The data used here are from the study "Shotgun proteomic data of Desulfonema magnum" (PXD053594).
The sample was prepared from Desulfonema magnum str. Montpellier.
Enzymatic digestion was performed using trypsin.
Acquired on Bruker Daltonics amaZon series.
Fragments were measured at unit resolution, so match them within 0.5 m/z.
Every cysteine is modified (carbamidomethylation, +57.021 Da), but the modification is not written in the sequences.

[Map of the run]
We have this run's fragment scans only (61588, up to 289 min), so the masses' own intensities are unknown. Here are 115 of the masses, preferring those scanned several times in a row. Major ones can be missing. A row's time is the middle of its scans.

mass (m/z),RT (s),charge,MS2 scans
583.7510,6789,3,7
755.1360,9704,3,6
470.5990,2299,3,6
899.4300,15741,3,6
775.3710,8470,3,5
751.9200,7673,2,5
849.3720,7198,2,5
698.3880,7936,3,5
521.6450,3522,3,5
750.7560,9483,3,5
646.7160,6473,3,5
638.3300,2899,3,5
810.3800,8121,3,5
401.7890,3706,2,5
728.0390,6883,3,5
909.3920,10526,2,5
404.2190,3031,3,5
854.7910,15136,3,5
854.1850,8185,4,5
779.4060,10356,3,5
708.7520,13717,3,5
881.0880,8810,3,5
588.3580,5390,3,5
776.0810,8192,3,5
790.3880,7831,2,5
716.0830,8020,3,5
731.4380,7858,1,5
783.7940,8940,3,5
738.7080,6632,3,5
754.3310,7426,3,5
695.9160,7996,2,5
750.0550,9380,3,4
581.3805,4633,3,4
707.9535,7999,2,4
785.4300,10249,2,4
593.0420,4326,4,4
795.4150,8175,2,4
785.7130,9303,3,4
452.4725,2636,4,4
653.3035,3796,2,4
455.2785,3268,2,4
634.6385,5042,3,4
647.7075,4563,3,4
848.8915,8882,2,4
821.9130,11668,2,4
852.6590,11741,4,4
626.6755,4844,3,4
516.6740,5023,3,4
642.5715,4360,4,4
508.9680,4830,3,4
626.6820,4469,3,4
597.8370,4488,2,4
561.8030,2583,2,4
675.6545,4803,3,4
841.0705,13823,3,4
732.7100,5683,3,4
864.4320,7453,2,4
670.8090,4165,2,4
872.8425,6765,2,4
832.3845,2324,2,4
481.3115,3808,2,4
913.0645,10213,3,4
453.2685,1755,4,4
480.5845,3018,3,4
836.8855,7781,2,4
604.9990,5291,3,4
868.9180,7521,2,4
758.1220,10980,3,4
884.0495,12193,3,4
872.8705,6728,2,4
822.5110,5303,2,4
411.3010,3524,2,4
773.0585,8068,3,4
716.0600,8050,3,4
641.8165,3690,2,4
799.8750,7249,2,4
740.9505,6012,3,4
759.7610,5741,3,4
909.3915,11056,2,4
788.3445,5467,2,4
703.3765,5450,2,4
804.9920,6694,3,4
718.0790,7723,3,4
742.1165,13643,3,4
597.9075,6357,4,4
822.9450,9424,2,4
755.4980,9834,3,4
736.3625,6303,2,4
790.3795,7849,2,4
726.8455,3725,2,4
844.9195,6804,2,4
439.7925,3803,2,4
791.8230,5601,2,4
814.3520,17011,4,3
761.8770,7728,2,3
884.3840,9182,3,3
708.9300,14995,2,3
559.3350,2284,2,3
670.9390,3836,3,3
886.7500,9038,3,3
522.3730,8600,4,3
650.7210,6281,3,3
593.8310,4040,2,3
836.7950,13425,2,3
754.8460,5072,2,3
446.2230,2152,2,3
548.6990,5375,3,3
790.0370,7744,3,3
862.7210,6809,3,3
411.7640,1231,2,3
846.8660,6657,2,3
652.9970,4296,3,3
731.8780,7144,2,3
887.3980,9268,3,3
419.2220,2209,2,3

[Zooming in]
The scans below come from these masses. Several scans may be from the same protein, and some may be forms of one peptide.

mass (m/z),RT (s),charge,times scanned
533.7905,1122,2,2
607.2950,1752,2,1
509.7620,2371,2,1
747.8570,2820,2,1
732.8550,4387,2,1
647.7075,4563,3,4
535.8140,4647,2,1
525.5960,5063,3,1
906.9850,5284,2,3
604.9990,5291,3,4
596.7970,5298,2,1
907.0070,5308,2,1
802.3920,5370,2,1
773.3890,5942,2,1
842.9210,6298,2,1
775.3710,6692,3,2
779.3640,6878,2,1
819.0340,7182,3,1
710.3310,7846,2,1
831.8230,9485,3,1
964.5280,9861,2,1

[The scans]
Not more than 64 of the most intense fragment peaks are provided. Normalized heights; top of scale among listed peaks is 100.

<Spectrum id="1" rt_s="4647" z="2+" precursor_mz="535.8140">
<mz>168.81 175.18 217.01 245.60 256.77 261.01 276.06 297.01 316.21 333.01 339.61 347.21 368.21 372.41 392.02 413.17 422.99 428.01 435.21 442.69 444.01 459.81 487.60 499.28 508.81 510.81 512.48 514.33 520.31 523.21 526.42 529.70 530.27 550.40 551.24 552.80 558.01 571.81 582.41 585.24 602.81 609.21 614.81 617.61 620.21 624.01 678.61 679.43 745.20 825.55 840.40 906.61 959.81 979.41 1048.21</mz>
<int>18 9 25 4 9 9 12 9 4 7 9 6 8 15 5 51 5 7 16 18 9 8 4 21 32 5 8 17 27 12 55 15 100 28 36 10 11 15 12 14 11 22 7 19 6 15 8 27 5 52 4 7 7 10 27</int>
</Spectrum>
First choice: unknown

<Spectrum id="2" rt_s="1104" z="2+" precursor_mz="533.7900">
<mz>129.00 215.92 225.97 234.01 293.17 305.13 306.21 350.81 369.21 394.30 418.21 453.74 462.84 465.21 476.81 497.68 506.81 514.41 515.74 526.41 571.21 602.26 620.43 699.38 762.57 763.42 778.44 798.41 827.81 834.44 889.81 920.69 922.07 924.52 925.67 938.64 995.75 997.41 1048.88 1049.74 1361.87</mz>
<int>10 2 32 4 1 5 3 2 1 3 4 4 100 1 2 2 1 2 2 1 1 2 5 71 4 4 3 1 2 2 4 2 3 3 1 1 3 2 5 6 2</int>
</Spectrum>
First choice: AAPKPAPEASK (confidence 99%)
Fragment ions: 234.01: y2; 305.13: y3; 602.26: y6; 699.38: y7; 924.52: y9; 462.84: y9(2+); 995.75: y10; 465.21: b5; 762.57: b8; 129.00: y1-H2O; 514.41: y5-NH3; 453.74: y9-H2O(2+); 925.67: y9 isotope

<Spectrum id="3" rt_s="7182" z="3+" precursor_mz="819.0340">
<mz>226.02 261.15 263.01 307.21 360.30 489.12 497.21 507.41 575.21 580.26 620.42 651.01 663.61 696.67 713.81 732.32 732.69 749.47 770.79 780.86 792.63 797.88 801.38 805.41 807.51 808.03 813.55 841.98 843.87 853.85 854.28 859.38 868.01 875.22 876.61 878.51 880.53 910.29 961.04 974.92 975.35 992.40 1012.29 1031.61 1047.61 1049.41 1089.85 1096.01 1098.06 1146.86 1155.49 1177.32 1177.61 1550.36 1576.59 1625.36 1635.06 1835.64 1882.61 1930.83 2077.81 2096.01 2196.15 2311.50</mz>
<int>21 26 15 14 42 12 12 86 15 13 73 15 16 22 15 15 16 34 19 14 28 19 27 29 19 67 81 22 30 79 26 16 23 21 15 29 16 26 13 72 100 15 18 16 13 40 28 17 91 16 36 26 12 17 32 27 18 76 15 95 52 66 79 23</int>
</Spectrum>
First choice: ADDEHLYANFSEANEELFVNK (confidence 99%)
Fragment ions: 261.15: y2; 360.30: y3; 507.41: y4; 620.42: y5; 749.47: y6; 878.51: y7; 992.40: y8; 713.81: y12(2+); 770.79: y13(2+); 696.67: b12(2+); 732.69: b13(2+); 853.85: b15(2+); 1835.64: b16; 975.35: b17(2+); 2096.01: b18; 1098.06: b19(2+); 1155.49: b20(2+); 1930.83: b17-H2O; 797.88: y14-NH3(2+) or y14-H2O(2+)

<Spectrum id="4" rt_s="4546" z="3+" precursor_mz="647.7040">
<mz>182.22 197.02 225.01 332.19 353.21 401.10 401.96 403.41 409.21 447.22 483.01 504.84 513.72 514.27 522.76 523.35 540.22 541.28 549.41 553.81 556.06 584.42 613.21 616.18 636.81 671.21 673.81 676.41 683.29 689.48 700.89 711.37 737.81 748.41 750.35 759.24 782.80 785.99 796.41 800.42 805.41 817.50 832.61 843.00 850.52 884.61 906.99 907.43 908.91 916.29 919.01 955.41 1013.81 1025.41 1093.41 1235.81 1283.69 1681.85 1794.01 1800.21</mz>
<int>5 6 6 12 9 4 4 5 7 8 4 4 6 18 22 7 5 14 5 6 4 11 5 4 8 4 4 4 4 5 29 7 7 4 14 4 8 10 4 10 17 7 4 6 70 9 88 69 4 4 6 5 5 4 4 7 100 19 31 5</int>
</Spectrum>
First choice: KIEAVGLADQVQEIDGKK (confidence 99%)
Fragment ions: 332.19: y3; 447.22: y4; 689.48: y6; 817.50: y7; 409.21: y7(2+); 522.76: y9(2+); 700.89: y13(2+); 750.35: y14(2+); 785.99: y15(2+); 850.52: y16(2+); 906.99: y17(2+); 541.28: b5; 711.37: b7; 1025.41: b10; 748.41: b14(2+); 805.41: b15(2+); 800.42: y7-NH3; 1681.85: y16-H2O; 353.21: b3-H2O; 553.81: b11-H2O(2+); 796.41: b15-H2O(2+); 514.27: y9-NH3(2+) or y9-H2O(2+)

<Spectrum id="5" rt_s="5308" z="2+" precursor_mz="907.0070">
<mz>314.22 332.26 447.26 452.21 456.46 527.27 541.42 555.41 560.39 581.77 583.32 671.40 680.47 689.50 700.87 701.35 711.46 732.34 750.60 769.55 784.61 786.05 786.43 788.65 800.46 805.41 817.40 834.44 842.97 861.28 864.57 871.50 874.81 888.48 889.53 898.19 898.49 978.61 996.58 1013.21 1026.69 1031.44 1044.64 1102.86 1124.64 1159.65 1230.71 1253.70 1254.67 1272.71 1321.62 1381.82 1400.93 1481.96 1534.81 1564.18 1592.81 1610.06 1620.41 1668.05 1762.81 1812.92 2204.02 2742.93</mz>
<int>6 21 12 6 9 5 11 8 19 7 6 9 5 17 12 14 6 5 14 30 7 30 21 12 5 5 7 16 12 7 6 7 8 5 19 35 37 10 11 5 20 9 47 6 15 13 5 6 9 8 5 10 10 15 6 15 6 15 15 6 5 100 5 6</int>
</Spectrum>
Relative to scan 4, this peptide measures about 128.09 Da lighter. The peaks in common include that scan's y3, y4, y6, y7, y13(2+), y14(2+) and y15(2+). Shifted by that mass: that scan's b7 to 583.32 (b6 here).
First choice: IEAVGLADQVQEIDGKK (confidence 99%)
Fragment ions: 332.26: y3; 447.26: y4; 560.39: y5; 689.50: y6; 817.40: y7; 1044.64: y9; 1159.65: y10; 1230.71: y11; 1400.93: y13; 701.35: y13(2+); 750.60: y14(2+); 786.05: y15(2+); 314.22: b3; 583.32: b6; 769.55: b8; 996.58: b10; 1124.64: b11; 1253.70: b12; 671.40: y6-H2O; 800.46: y7-NH3; 1026.69: y9-H2O; 452.21: b5-H2O; 978.61: b10-H2O; 555.41: a6; 1481.96: b14 or y14-H2O; 898.19: precursor-H2O(2+)

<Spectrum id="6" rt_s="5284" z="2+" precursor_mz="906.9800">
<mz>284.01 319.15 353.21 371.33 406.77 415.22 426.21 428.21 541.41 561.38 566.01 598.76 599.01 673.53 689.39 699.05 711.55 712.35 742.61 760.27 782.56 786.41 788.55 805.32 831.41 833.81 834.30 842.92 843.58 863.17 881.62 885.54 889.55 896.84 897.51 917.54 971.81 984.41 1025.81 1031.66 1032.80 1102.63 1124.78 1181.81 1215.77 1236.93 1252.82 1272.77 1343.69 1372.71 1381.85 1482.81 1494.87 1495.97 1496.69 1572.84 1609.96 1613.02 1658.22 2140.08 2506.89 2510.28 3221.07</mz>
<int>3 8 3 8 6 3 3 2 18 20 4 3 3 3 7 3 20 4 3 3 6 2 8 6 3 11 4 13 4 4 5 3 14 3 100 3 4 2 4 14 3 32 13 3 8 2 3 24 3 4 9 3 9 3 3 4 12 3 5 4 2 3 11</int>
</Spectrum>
Compared with scan 4, the neutral mass is about 128.14 Da lighter. Shared peaks include scan 4's b5, b7 and b10. Shifted by that mass, divided by the ion's charge: scan 4's y4 to 319.15 (y3 here), y6 to 561.38 (y5 here), y7 to 689.39 (y6 here), y16(2+) to 786.41 (y15(2+) here), y17(2+) to 842.92 (y16(2+) here).
First choice: KIEAVGLADQVQEIDGK (confidence 99%)
Fragment ions: 319.15: y3; 561.38: y5; 689.39: y6; 788.55: y7; 1031.66: y9; 1102.63: y10; 1215.77: y11; 1272.77: y12; 786.41: y15(2+); 842.92: y16(2+); 371.33: b3; 541.41: b5; 711.55: b7; 782.56: b8; 897.51: b9; 1025.81: b10; 1124.78: b11; 1252.82: b12; 1381.85: b13; 1494.87: b14; 1609.96: b15; 415.22: y4-NH3; 353.21: b3-H2O; 833.81: b16(2+) or y16-H2O(2+); 1032.80: y9 isotope; 1495.97: b14 isotope

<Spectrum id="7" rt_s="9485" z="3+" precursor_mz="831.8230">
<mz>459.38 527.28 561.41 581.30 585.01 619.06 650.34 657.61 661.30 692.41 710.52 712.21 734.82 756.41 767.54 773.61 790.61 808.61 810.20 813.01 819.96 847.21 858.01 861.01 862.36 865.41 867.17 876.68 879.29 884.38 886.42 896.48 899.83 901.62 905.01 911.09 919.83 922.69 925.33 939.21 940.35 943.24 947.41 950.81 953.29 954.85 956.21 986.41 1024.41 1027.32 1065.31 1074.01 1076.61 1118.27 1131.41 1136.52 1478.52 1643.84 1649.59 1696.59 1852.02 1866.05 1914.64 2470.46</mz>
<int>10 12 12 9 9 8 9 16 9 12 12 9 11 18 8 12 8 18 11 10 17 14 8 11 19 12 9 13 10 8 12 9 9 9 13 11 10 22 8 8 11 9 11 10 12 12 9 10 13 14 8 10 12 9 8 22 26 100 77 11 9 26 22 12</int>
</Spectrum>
First choice: PINIFVNLLPPILTALASFGNLR (confidence 55%)
Fragment ions: 459.38: y4; 1024.41: b9; 561.41: b10(2+); 773.61: b14(2+); 865.41: b16(2+); 896.48: y17-H2O(2+); 657.61: b12-H2O(2+)

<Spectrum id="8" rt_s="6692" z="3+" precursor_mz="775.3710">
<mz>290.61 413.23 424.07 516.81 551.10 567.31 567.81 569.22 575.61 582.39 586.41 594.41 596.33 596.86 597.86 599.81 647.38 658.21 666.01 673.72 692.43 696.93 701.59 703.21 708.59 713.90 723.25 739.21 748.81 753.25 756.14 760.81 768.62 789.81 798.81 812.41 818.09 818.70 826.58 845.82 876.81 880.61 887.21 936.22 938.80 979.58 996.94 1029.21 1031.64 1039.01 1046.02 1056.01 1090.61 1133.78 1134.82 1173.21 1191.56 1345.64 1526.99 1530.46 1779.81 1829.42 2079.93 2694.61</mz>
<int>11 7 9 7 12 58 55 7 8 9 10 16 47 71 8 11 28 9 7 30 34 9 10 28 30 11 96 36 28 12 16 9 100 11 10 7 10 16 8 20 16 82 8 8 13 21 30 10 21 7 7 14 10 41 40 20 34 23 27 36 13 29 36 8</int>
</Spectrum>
First choice: AFLYHDHFCPGVTSGYLLVK (confidence 90%)
Fragment ions: 692.43: y6; 880.61: y8; 979.58: y9; 1133.78: y11; 567.31: y11(2+); 647.38: y12(2+); 789.81: y14(2+); 996.94: y17(2+); 1031.64: b8; 1191.56: b9; 596.33: b9(2+); 1345.64: b11; 673.72: b11(2+); 723.25: b12(2+); 845.82: b15(2+); 696.93: y18-H2O(3+); 713.90: b12-H2O(2+)

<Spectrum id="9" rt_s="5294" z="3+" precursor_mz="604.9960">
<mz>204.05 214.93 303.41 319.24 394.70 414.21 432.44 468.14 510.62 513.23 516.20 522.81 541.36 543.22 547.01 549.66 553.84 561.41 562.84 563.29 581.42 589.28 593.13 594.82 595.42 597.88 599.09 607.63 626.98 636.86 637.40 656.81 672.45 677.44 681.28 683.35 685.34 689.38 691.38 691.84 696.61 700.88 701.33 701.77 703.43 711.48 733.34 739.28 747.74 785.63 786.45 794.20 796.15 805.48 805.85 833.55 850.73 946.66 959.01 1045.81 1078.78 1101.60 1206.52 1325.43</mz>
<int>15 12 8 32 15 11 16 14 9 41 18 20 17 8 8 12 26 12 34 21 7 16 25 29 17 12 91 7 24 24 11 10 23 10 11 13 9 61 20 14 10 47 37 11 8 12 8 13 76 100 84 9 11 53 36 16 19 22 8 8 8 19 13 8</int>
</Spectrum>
The same neutral mass as scan 6, in a different charge state and at about the same time. The peaks in common include that scan's b5, b7, y3, y5 and y6.
First choice: KIEAVGLADQVQEIDGK (confidence 99%)
Fragment ions: 204.05: y2; 319.24: y3; 432.44: y4; 561.41: y5; 689.38: y6; 394.70: y7(2+); 516.20: y9(2+); 636.86: y12(2+); 541.36: b5; 711.48: b7; 513.23: b10(2+); 562.84: b11(2+); 626.98: b12(2+); 691.38: b13(2+); 747.74: b14(2+); 805.48: b15(2+); 581.42: b6-NH3; 553.84: b11-H2O(2+); 414.21: y4-H2O or a4; 599.09: precursor-H2O(3+)

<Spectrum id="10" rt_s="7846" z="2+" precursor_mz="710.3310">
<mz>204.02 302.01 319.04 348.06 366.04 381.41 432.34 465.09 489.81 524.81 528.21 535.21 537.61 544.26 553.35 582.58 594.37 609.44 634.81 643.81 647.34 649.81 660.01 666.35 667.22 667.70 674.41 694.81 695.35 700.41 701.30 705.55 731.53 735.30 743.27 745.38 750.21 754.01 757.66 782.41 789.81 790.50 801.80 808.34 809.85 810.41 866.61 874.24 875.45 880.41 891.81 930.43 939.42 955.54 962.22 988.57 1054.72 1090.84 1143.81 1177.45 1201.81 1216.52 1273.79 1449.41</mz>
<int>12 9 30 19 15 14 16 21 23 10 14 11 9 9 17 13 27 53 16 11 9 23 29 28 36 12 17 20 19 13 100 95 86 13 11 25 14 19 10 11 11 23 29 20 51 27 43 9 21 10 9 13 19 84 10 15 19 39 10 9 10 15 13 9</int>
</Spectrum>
First choice: DSYVFMMNLDGK (confidence 99%)
Fragment ions: 204.02: y2; 319.04: y3; 432.34: y4; 808.34: y7; 955.54: y8; 609.44: y10(2+); 366.04: b3; 465.09: b4; 743.27: b6; 874.24: b7; 1216.52: b10; 302.01: y3-NH3; 348.06: b3-H2O; 594.37: b5-H2O; 528.21: y5-H2O or y9(2+); 701.30: precursor-H2O(2+)

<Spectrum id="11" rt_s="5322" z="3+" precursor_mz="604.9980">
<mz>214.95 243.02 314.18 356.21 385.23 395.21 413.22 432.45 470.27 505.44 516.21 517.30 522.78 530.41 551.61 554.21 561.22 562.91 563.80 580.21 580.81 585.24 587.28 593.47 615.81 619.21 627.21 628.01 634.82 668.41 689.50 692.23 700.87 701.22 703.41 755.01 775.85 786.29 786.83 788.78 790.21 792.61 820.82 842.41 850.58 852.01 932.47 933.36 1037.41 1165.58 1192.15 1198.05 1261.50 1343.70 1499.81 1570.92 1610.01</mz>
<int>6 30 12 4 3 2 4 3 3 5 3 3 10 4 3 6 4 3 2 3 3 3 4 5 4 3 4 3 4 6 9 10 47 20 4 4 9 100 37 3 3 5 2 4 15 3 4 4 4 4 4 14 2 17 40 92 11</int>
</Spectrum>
The same neutral mass as scan 5, in a different charge state and at about the same time. The peaks in common include that scan's b3, y6, y13(2+) and y15(2+).
First choice: IEAVGLADQVQEIDGKK (confidence 99%)
Fragment ions: 689.50: y6; 522.78: y9(2+); 580.21: y10(2+); 615.81: y11(2+); 1343.70: y12; 700.87: y13(2+); 1499.81: y14; 1570.92: y15; 786.29: y15(2+); 850.58: y16(2+); 243.02: b2; 314.18: b3; 413.22: b4; 470.27: b5; 562.91: b11(2+); 395.21: b4-H2O; 692.23: y13-H2O(2+) or y13-NH3(2+)

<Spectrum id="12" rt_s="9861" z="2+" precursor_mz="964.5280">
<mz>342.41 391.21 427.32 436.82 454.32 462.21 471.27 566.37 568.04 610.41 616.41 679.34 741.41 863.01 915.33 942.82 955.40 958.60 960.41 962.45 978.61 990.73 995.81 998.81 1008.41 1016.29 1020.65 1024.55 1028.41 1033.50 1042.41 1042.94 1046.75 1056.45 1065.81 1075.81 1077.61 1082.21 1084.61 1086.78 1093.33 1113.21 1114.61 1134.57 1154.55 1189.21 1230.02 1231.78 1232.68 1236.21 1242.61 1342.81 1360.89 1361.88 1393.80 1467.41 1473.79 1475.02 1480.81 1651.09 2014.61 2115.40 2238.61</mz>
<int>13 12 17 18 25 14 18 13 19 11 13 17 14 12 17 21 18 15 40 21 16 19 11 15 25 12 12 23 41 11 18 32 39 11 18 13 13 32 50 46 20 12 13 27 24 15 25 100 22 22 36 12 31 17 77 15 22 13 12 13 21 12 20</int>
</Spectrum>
First choice: LLDILEPTQQTVDALMK (confidence 99%)
Fragment ions: 391.21: y3; 462.21: y4; 1033.50: y9; 1134.57: y10; 568.04: y10(2+); 1231.78: y11; 616.41: y11(2+); 1360.89: y12; 1473.79: y13; 342.41: b3; 1651.09: b15; 1342.81: y12-H2O; 679.34: b6-H2O; 427.32: a4; 955.40: precursor-H2O(2+); 1232.68: y11 isotope; 1361.88: y12 isotope

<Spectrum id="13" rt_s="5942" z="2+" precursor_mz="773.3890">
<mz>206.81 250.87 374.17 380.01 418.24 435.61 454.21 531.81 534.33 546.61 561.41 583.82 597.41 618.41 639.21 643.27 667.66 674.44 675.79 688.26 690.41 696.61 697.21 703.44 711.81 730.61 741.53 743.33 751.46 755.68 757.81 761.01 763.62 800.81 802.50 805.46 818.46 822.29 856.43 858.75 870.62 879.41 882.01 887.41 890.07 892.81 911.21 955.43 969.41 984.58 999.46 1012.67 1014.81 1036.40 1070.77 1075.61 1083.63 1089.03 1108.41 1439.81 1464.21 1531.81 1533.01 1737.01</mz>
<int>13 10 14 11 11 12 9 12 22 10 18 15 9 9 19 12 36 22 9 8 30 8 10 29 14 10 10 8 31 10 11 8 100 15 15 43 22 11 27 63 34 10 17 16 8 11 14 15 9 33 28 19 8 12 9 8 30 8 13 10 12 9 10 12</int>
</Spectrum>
First choice: VLHLAGVDWTYGSK (confidence 99%)
Fragment ions: 454.21: y4; 856.43: y7; 955.43: y8; 1083.63: y10; 667.66: y12(2+); 534.33: b5; 690.41: b7; 805.46: b8

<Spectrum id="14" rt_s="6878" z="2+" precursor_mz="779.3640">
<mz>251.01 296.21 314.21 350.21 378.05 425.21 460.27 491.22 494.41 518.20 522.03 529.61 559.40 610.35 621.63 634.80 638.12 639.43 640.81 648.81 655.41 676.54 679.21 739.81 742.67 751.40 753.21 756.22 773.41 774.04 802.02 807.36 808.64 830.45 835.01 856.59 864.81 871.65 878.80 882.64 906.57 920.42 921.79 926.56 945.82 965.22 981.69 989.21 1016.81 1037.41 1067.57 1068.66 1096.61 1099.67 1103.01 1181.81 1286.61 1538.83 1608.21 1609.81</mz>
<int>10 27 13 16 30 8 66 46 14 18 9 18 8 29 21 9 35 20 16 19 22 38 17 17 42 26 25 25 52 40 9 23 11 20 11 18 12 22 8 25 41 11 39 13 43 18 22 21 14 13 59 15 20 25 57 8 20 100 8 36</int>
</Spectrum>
First choice: (-17.03)-QEHLFLMTDPTDK (confidence 99%)
Fragment ions: 460.27: y4; 676.54: y6; 807.36: y7; 920.42: y8; 1067.57: y9; 378.05: b3; 491.22: b4; 638.12: b5; 751.40: b6; 648.81: b11(2+); 350.21: a3; 610.35: a5; 1068.66: y9 isotope

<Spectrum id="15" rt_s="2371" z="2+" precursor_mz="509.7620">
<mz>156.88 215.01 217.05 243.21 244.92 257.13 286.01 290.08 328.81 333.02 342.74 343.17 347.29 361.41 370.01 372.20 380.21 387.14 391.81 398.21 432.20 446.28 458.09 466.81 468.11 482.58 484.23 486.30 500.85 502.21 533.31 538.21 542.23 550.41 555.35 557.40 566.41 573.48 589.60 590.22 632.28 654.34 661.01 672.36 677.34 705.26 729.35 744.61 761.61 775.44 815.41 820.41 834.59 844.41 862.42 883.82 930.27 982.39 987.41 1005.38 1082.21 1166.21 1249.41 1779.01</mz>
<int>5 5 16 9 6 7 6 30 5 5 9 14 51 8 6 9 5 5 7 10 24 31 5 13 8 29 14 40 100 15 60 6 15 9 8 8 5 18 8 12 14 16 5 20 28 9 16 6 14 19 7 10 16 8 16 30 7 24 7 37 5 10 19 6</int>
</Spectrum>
First choice: GVTEVSVGDR (confidence 99%)
Fragment ions: 290.08: y2; 347.29: y3; 446.28: y4; 533.31: y5; 632.28: y6; 761.61: y7; 862.42: y8; 432.20: y8(2+); 387.14: b4; 486.30: b5; 573.48: b6; 672.36: b7; 729.35: b8; 844.41: b9; 372.20: y7-H2O(2+); 468.11: b5-H2O; 555.35: b6-H2O; 654.34: b7-H2O; 500.85: precursor-H2O(2+)

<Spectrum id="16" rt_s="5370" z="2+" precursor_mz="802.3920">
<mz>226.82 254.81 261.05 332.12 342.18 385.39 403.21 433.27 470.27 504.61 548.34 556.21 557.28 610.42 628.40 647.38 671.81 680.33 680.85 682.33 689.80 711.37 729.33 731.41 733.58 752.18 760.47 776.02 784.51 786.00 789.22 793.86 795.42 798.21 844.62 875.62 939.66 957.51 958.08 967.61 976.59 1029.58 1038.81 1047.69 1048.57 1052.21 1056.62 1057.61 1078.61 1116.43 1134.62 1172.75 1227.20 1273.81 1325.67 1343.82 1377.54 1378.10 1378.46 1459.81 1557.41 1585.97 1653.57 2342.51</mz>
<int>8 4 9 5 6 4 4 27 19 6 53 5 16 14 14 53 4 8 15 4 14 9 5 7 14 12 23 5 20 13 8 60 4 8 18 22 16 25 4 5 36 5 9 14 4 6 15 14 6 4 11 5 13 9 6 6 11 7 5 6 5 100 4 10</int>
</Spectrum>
First choice: LLDQSATDIVDTANK (confidence 99%)
Fragment ions: 261.05: y2; 332.12: y3; 433.27: y4; 548.34: y5; 647.38: y6; 760.47: y7; 875.62: y8; 976.59: y9; 1047.69: y10; 1134.62: y11; 1377.54: y13; 689.80: y13(2+); 342.18: b3; 470.27: b4; 557.28: b5; 628.40: b6; 729.33: b7; 844.62: b8; 957.51: b9; 1056.62: b10; 1343.82: b13; 1029.58: y10-H2O; 680.33: y13-H2O(2+); 610.42: b6-H2O; 711.37: b7-H2O; 939.66: b9-H2O; 1325.67: b13-H2O; 793.86: precursor-H2O(2+); 1048.57: y10 isotope

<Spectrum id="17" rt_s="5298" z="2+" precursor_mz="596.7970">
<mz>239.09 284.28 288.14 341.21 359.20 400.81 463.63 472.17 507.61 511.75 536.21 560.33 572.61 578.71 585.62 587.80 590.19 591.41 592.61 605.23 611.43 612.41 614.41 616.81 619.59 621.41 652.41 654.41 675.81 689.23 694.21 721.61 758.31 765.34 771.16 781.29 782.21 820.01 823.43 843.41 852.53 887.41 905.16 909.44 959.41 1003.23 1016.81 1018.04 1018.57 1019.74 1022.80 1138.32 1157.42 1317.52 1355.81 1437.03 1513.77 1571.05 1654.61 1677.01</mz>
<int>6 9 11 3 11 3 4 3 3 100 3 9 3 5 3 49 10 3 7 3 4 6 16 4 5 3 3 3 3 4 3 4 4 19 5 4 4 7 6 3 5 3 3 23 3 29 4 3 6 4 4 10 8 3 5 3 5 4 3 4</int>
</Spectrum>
First choice: GILGSCDMALR (confidence 99%)
Fragment ions: 288.14: y2; 359.20: y3; 605.23: y5; 765.34: y6; 852.53: y7; 909.44: y8; 511.75: y9(2+); 284.28: b3; 1018.57: b10; 887.41: b9-H2O; 560.33: a6; 587.80: precursor-H2O(2+); 1019.74: b10 isotope

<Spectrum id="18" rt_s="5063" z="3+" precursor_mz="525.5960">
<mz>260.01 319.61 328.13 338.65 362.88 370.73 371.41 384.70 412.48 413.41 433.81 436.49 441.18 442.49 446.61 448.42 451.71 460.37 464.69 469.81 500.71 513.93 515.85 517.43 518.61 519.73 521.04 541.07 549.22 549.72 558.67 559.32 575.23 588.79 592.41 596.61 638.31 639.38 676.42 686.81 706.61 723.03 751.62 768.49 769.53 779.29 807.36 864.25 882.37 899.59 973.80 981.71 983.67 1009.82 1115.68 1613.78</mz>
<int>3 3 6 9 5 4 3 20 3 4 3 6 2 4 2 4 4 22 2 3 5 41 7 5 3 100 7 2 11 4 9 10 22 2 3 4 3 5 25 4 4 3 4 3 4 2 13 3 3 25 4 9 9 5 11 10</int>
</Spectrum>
Compared with scan 14, the neutral mass is about 17.05 Da heavier. Shared peaks include that scan's y4, y6 and y7. Moved by the same mass: scan 14's b6 to 768.49.
First choice: QEHLFLMTDPTDK (confidence 99%)
Fragment ions: 460.37: y4; 575.23: y5; 676.42: y6; 338.65: y6(2+); 807.36: y7; 768.49: b6; 384.70: b6(2+); 899.59: b7; 1115.68: b9; 558.67: b9(2+); 638.31: b5-NH3; 549.22: b9-H2O(2+); 519.73: precursor-H2O(3+)

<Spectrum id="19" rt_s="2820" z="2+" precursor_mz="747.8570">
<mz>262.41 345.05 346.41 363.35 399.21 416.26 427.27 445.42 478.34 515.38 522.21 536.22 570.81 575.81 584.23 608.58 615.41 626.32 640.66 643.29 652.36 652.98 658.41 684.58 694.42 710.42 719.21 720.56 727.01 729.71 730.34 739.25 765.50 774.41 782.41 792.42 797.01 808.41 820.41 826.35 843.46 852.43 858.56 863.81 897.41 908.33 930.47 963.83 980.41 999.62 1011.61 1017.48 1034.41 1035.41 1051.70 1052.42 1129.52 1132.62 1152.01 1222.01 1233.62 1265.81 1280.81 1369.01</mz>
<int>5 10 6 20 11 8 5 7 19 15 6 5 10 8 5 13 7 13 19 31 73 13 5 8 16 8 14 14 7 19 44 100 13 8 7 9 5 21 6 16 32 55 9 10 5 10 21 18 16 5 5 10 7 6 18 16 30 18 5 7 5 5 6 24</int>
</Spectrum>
First choice: TNEVAQSLSSDTSR (confidence 99%)
Fragment ions: 262.41: y2; 363.35: y3; 478.34: y4; 652.36: y6; 765.50: y7; 852.43: y8; 980.41: y9; 1051.70: y10; 575.81: y11(2+); 640.66: y12(2+); 345.05: b3; 515.38: b5; 643.29: b6; 730.34: b7; 843.46: b8; 930.47: b9; 1017.48: b10; 1132.62: b11; 1233.62: b12; 346.41: y3-NH3; 1034.41: y10-NH3; 427.27: b4-NH3; 626.32: b6-NH3; 826.35: b8-NH3; 999.62: b10-H2O; 416.26: a4; 615.41: a6; 739.25: precursor-H2O(2+); 1035.41: y10-NH3 isotope

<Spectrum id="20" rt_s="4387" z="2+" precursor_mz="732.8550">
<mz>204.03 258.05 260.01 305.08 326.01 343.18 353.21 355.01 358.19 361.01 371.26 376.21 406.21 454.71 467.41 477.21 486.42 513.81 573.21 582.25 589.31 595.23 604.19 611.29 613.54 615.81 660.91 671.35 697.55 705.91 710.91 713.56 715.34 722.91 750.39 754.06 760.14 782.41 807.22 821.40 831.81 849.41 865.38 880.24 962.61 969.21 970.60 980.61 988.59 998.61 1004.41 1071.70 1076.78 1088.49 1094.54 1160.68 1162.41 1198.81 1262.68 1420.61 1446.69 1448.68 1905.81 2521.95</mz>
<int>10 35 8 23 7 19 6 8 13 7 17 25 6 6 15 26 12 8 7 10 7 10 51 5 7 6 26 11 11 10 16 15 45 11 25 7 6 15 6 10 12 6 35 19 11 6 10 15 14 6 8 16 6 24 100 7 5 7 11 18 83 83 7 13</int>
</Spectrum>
First choice: SGLINDDCITATGK (confidence 99%)
Fragment ions: 204.03: y2; 305.08: y3; 376.21: y4; 477.21: y5; 750.39: y7; 865.38: y8; 980.61: y9; 1094.54: y10; 604.19: y11(2+); 660.91: y12(2+); 258.05: b3; 371.26: b4; 715.34: b7; 988.59: b9; 1160.68: b11; 358.19: y4-H2O; 573.21: y6-NH3; 595.23: y11-H2O(2+); 353.21: b4-H2O; 467.41: b5-H2O; 582.25: b6-H2O; 343.18: a4

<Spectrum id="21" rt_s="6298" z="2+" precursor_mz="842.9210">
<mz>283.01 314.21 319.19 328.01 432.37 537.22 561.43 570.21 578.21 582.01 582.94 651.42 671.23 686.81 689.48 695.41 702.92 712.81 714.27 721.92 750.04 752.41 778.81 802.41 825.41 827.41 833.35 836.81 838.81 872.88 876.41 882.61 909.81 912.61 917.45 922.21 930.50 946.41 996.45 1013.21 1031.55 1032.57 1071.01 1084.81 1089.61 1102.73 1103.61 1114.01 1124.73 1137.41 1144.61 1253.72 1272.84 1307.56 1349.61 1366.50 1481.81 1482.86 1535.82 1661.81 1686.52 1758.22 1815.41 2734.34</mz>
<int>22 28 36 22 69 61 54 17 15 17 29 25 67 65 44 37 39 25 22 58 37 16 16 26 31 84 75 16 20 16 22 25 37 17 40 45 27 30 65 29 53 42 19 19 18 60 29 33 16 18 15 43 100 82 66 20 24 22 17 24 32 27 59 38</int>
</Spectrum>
Against scan 6, this peptide measures about 128.12 Da lighter. The peaks in common include that scan's y3, y5, y6, y9, y10 and y12. Shifted by that mass, divided by the ion's charge: scan 6's b12 to 1124.73 (b11 here), b13 to 1253.72 (b12 here), b15 to 1481.81 (b14 here), y15(2+) to 721.92 (y14(2+) here).
First choice: IEAVGLADQVQEIDGK (confidence 99%)
Fragment ions: 319.19: y3; 432.37: y4; 561.43: y5; 689.48: y6; 1031.55: y9; 1102.73: y10; 1272.84: y12; 686.81: y13(2+); 721.92: y14(2+); 314.21: b3; 1124.73: b11; 1253.72: b12; 1481.81: b14; 1032.57: y9 isotope; 1103.61: y10 isotope; 1482.86: b14 isotope

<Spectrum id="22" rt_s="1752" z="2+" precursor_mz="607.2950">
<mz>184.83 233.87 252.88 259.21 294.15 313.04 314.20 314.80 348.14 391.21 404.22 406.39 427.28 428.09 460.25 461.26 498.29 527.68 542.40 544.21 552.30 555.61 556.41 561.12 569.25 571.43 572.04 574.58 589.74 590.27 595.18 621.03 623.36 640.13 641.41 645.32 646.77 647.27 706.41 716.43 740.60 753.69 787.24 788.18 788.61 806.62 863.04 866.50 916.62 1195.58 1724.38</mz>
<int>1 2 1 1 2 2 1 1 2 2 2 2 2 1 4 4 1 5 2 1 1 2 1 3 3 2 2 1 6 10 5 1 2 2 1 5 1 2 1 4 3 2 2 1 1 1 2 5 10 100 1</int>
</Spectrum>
First choice: CHEAAALINSK (confidence 99%)
Fragment ions: 348.14: y3; 461.26: y4; 645.32: y6; 716.43: y7; 916.62: y9; 527.68: y10(2+); 569.25: b5; 640.13: b6; 866.50: b8

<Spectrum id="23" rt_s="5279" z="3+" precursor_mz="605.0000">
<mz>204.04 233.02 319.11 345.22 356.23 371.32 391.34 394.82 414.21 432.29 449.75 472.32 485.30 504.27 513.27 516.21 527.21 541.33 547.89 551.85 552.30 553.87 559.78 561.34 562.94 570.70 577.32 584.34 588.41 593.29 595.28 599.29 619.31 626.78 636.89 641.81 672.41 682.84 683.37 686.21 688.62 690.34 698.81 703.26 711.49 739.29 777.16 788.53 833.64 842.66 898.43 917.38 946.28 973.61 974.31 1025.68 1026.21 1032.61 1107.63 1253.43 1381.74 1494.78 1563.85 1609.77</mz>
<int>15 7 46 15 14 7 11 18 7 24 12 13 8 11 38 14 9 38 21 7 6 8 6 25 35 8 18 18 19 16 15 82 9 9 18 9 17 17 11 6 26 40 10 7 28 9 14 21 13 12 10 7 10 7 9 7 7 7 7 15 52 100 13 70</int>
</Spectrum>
Same precursor as scan 9 and at about the same time. Recurring here: that scan's b12(2+), y2, y3, y4, y5, y7(2+), y9(2+) and y12(2+).
First choice: KIEAVGLADQVQEIDGK (confidence 99%)
Fragment ions: 204.04: y2; 319.11: y3; 432.29: y4; 561.34: y5; 345.22: y6(2+); 788.53: y7; 394.82: y7(2+); 516.21: y9(2+); 551.85: y10(2+); 636.89: y12(2+); 686.21: y13(2+); 371.32: b3; 541.33: b5; 711.49: b7; 356.23: b7(2+); 1025.68: b10; 513.27: b10(2+); 562.94: b11(2+); 626.78: b12(2+); 1381.74: b13; 1494.78: b14; 1609.77: b15; 414.21: y4-H2O; 672.41: y6-NH3; 898.43: y8-H2O; 504.27: b10-H2O(2+); 1107.63: b11-NH3; 553.87: b11-H2O(2+); 449.75: b9(2+) or y8-H2O(2+); 682.84: b13-NH3(2+) or b13-H2O(2+); 599.29: precursor-H2O(3+)

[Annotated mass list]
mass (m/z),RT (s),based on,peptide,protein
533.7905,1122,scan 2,AAPKPAPEASK,cdhD
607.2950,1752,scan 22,CHEAAALINSK,Double Cache domain-containing protein (A0A975GLK2)
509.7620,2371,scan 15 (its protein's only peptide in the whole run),GVTEVSVGDR,Alcohol dehydrogenase family protein (A0A975BHZ1) (rests on one peptide)
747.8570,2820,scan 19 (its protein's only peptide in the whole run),TNEVAQSLSSDTSR,4Fe-4S ferredoxin iron-sulfur binding domain protein (A0A975BRE2) (rests on one peptide)
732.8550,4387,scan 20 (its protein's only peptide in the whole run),SGLINDDCITATGK,ilvD (rests on one peptide)
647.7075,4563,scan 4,KIEAVGLADQVQEIDGKK,Uncharacterized protein (A0A975BS28)
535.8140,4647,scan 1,no label,-
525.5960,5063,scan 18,QEHLFLMTDPTDK,Double Cache domain-containing protein (A0A975GLK2)
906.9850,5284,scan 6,KIEAVGLADQVQEIDGK,Uncharacterized protein (A0A975BS28)
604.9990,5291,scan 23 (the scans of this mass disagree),KIEAVGLADQVQEIDGK,Uncharacterized protein (A0A975BS28)
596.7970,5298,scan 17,GILGSCDMALR,4Fe-4S dicluster domain-containing protein (A0A975GNC4)
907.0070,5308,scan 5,IEAVGLADQVQEIDGKK,Uncharacterized protein (A0A975BS28)
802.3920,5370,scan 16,LLDQSATDIVDTANK,rpsJ
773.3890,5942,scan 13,VLHLAGVDWTYGSK,4Fe-4S dicluster domain-containing protein (A0A975GNC4)
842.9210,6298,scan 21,IEAVGLADQVQEIDGK,Uncharacterized protein (A0A975BS28)
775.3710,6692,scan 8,AFLYHDHFCPGVTSGYLLVK,Formylmethanofuran dehydrogenase subunit E domain-containing protein (A0A975BQA2)
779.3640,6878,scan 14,(-17.03)-QEHLFLMTDPTDK,Double Cache domain-containing protein (A0A975GLK2)
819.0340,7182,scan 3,ADDEHLYANFSEANEELFVNK,Formylmethanofuran dehydrogenase subunit E domain-containing protein (A0A975BQA2)
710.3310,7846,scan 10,DSYVFMMNLDGK,Double Cache domain-containing protein (A0A975GLK2)
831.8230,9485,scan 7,PINIFVNLLPPILTALASFGNLR (uncertain),"Cyclic peptide ABC transporter, ATP-binding protein (A0A975BLB8), if the peptide is right"
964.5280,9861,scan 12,LLDILEPTQQTVDALMK,rpsJ

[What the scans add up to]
- Scans 3 and 8: 2 peptides of Formylmethanofuran dehydrogenase subunit E domain-containing protein (dnm_057640, A0A975BQA2). These scans cover residues 164-184 and 211-230 of its 398 residues.
- Scans 4, 5, 6, 9, 11, 21 and 23: 4 peptides of Uncharacterized protein (dnm_066050, A0A975BS28). These scans cover residues 17-34 of its 110 residues.
- Scans 10, 14, 18 and 22: 3 peptides of Double Cache domain-containing protein (dnm_018720, A0A975GLK2). These scans cover residues 35-45, 65-76 and 89-101 of its 159 residues.
- Scans 12 and 16: 2 peptides of Small ribosomal subunit protein uS10 (rpsJ, A0A975BH77). These scans cover residues 17-31 and 73-89 of its 102 residues.
- Scans 13 and 17: 2 peptides of 4Fe-4S dicluster domain-containing protein (dnm_036640, A0A975GNC4). These scans cover residues 112-122 and 190-203 of its 243 residues.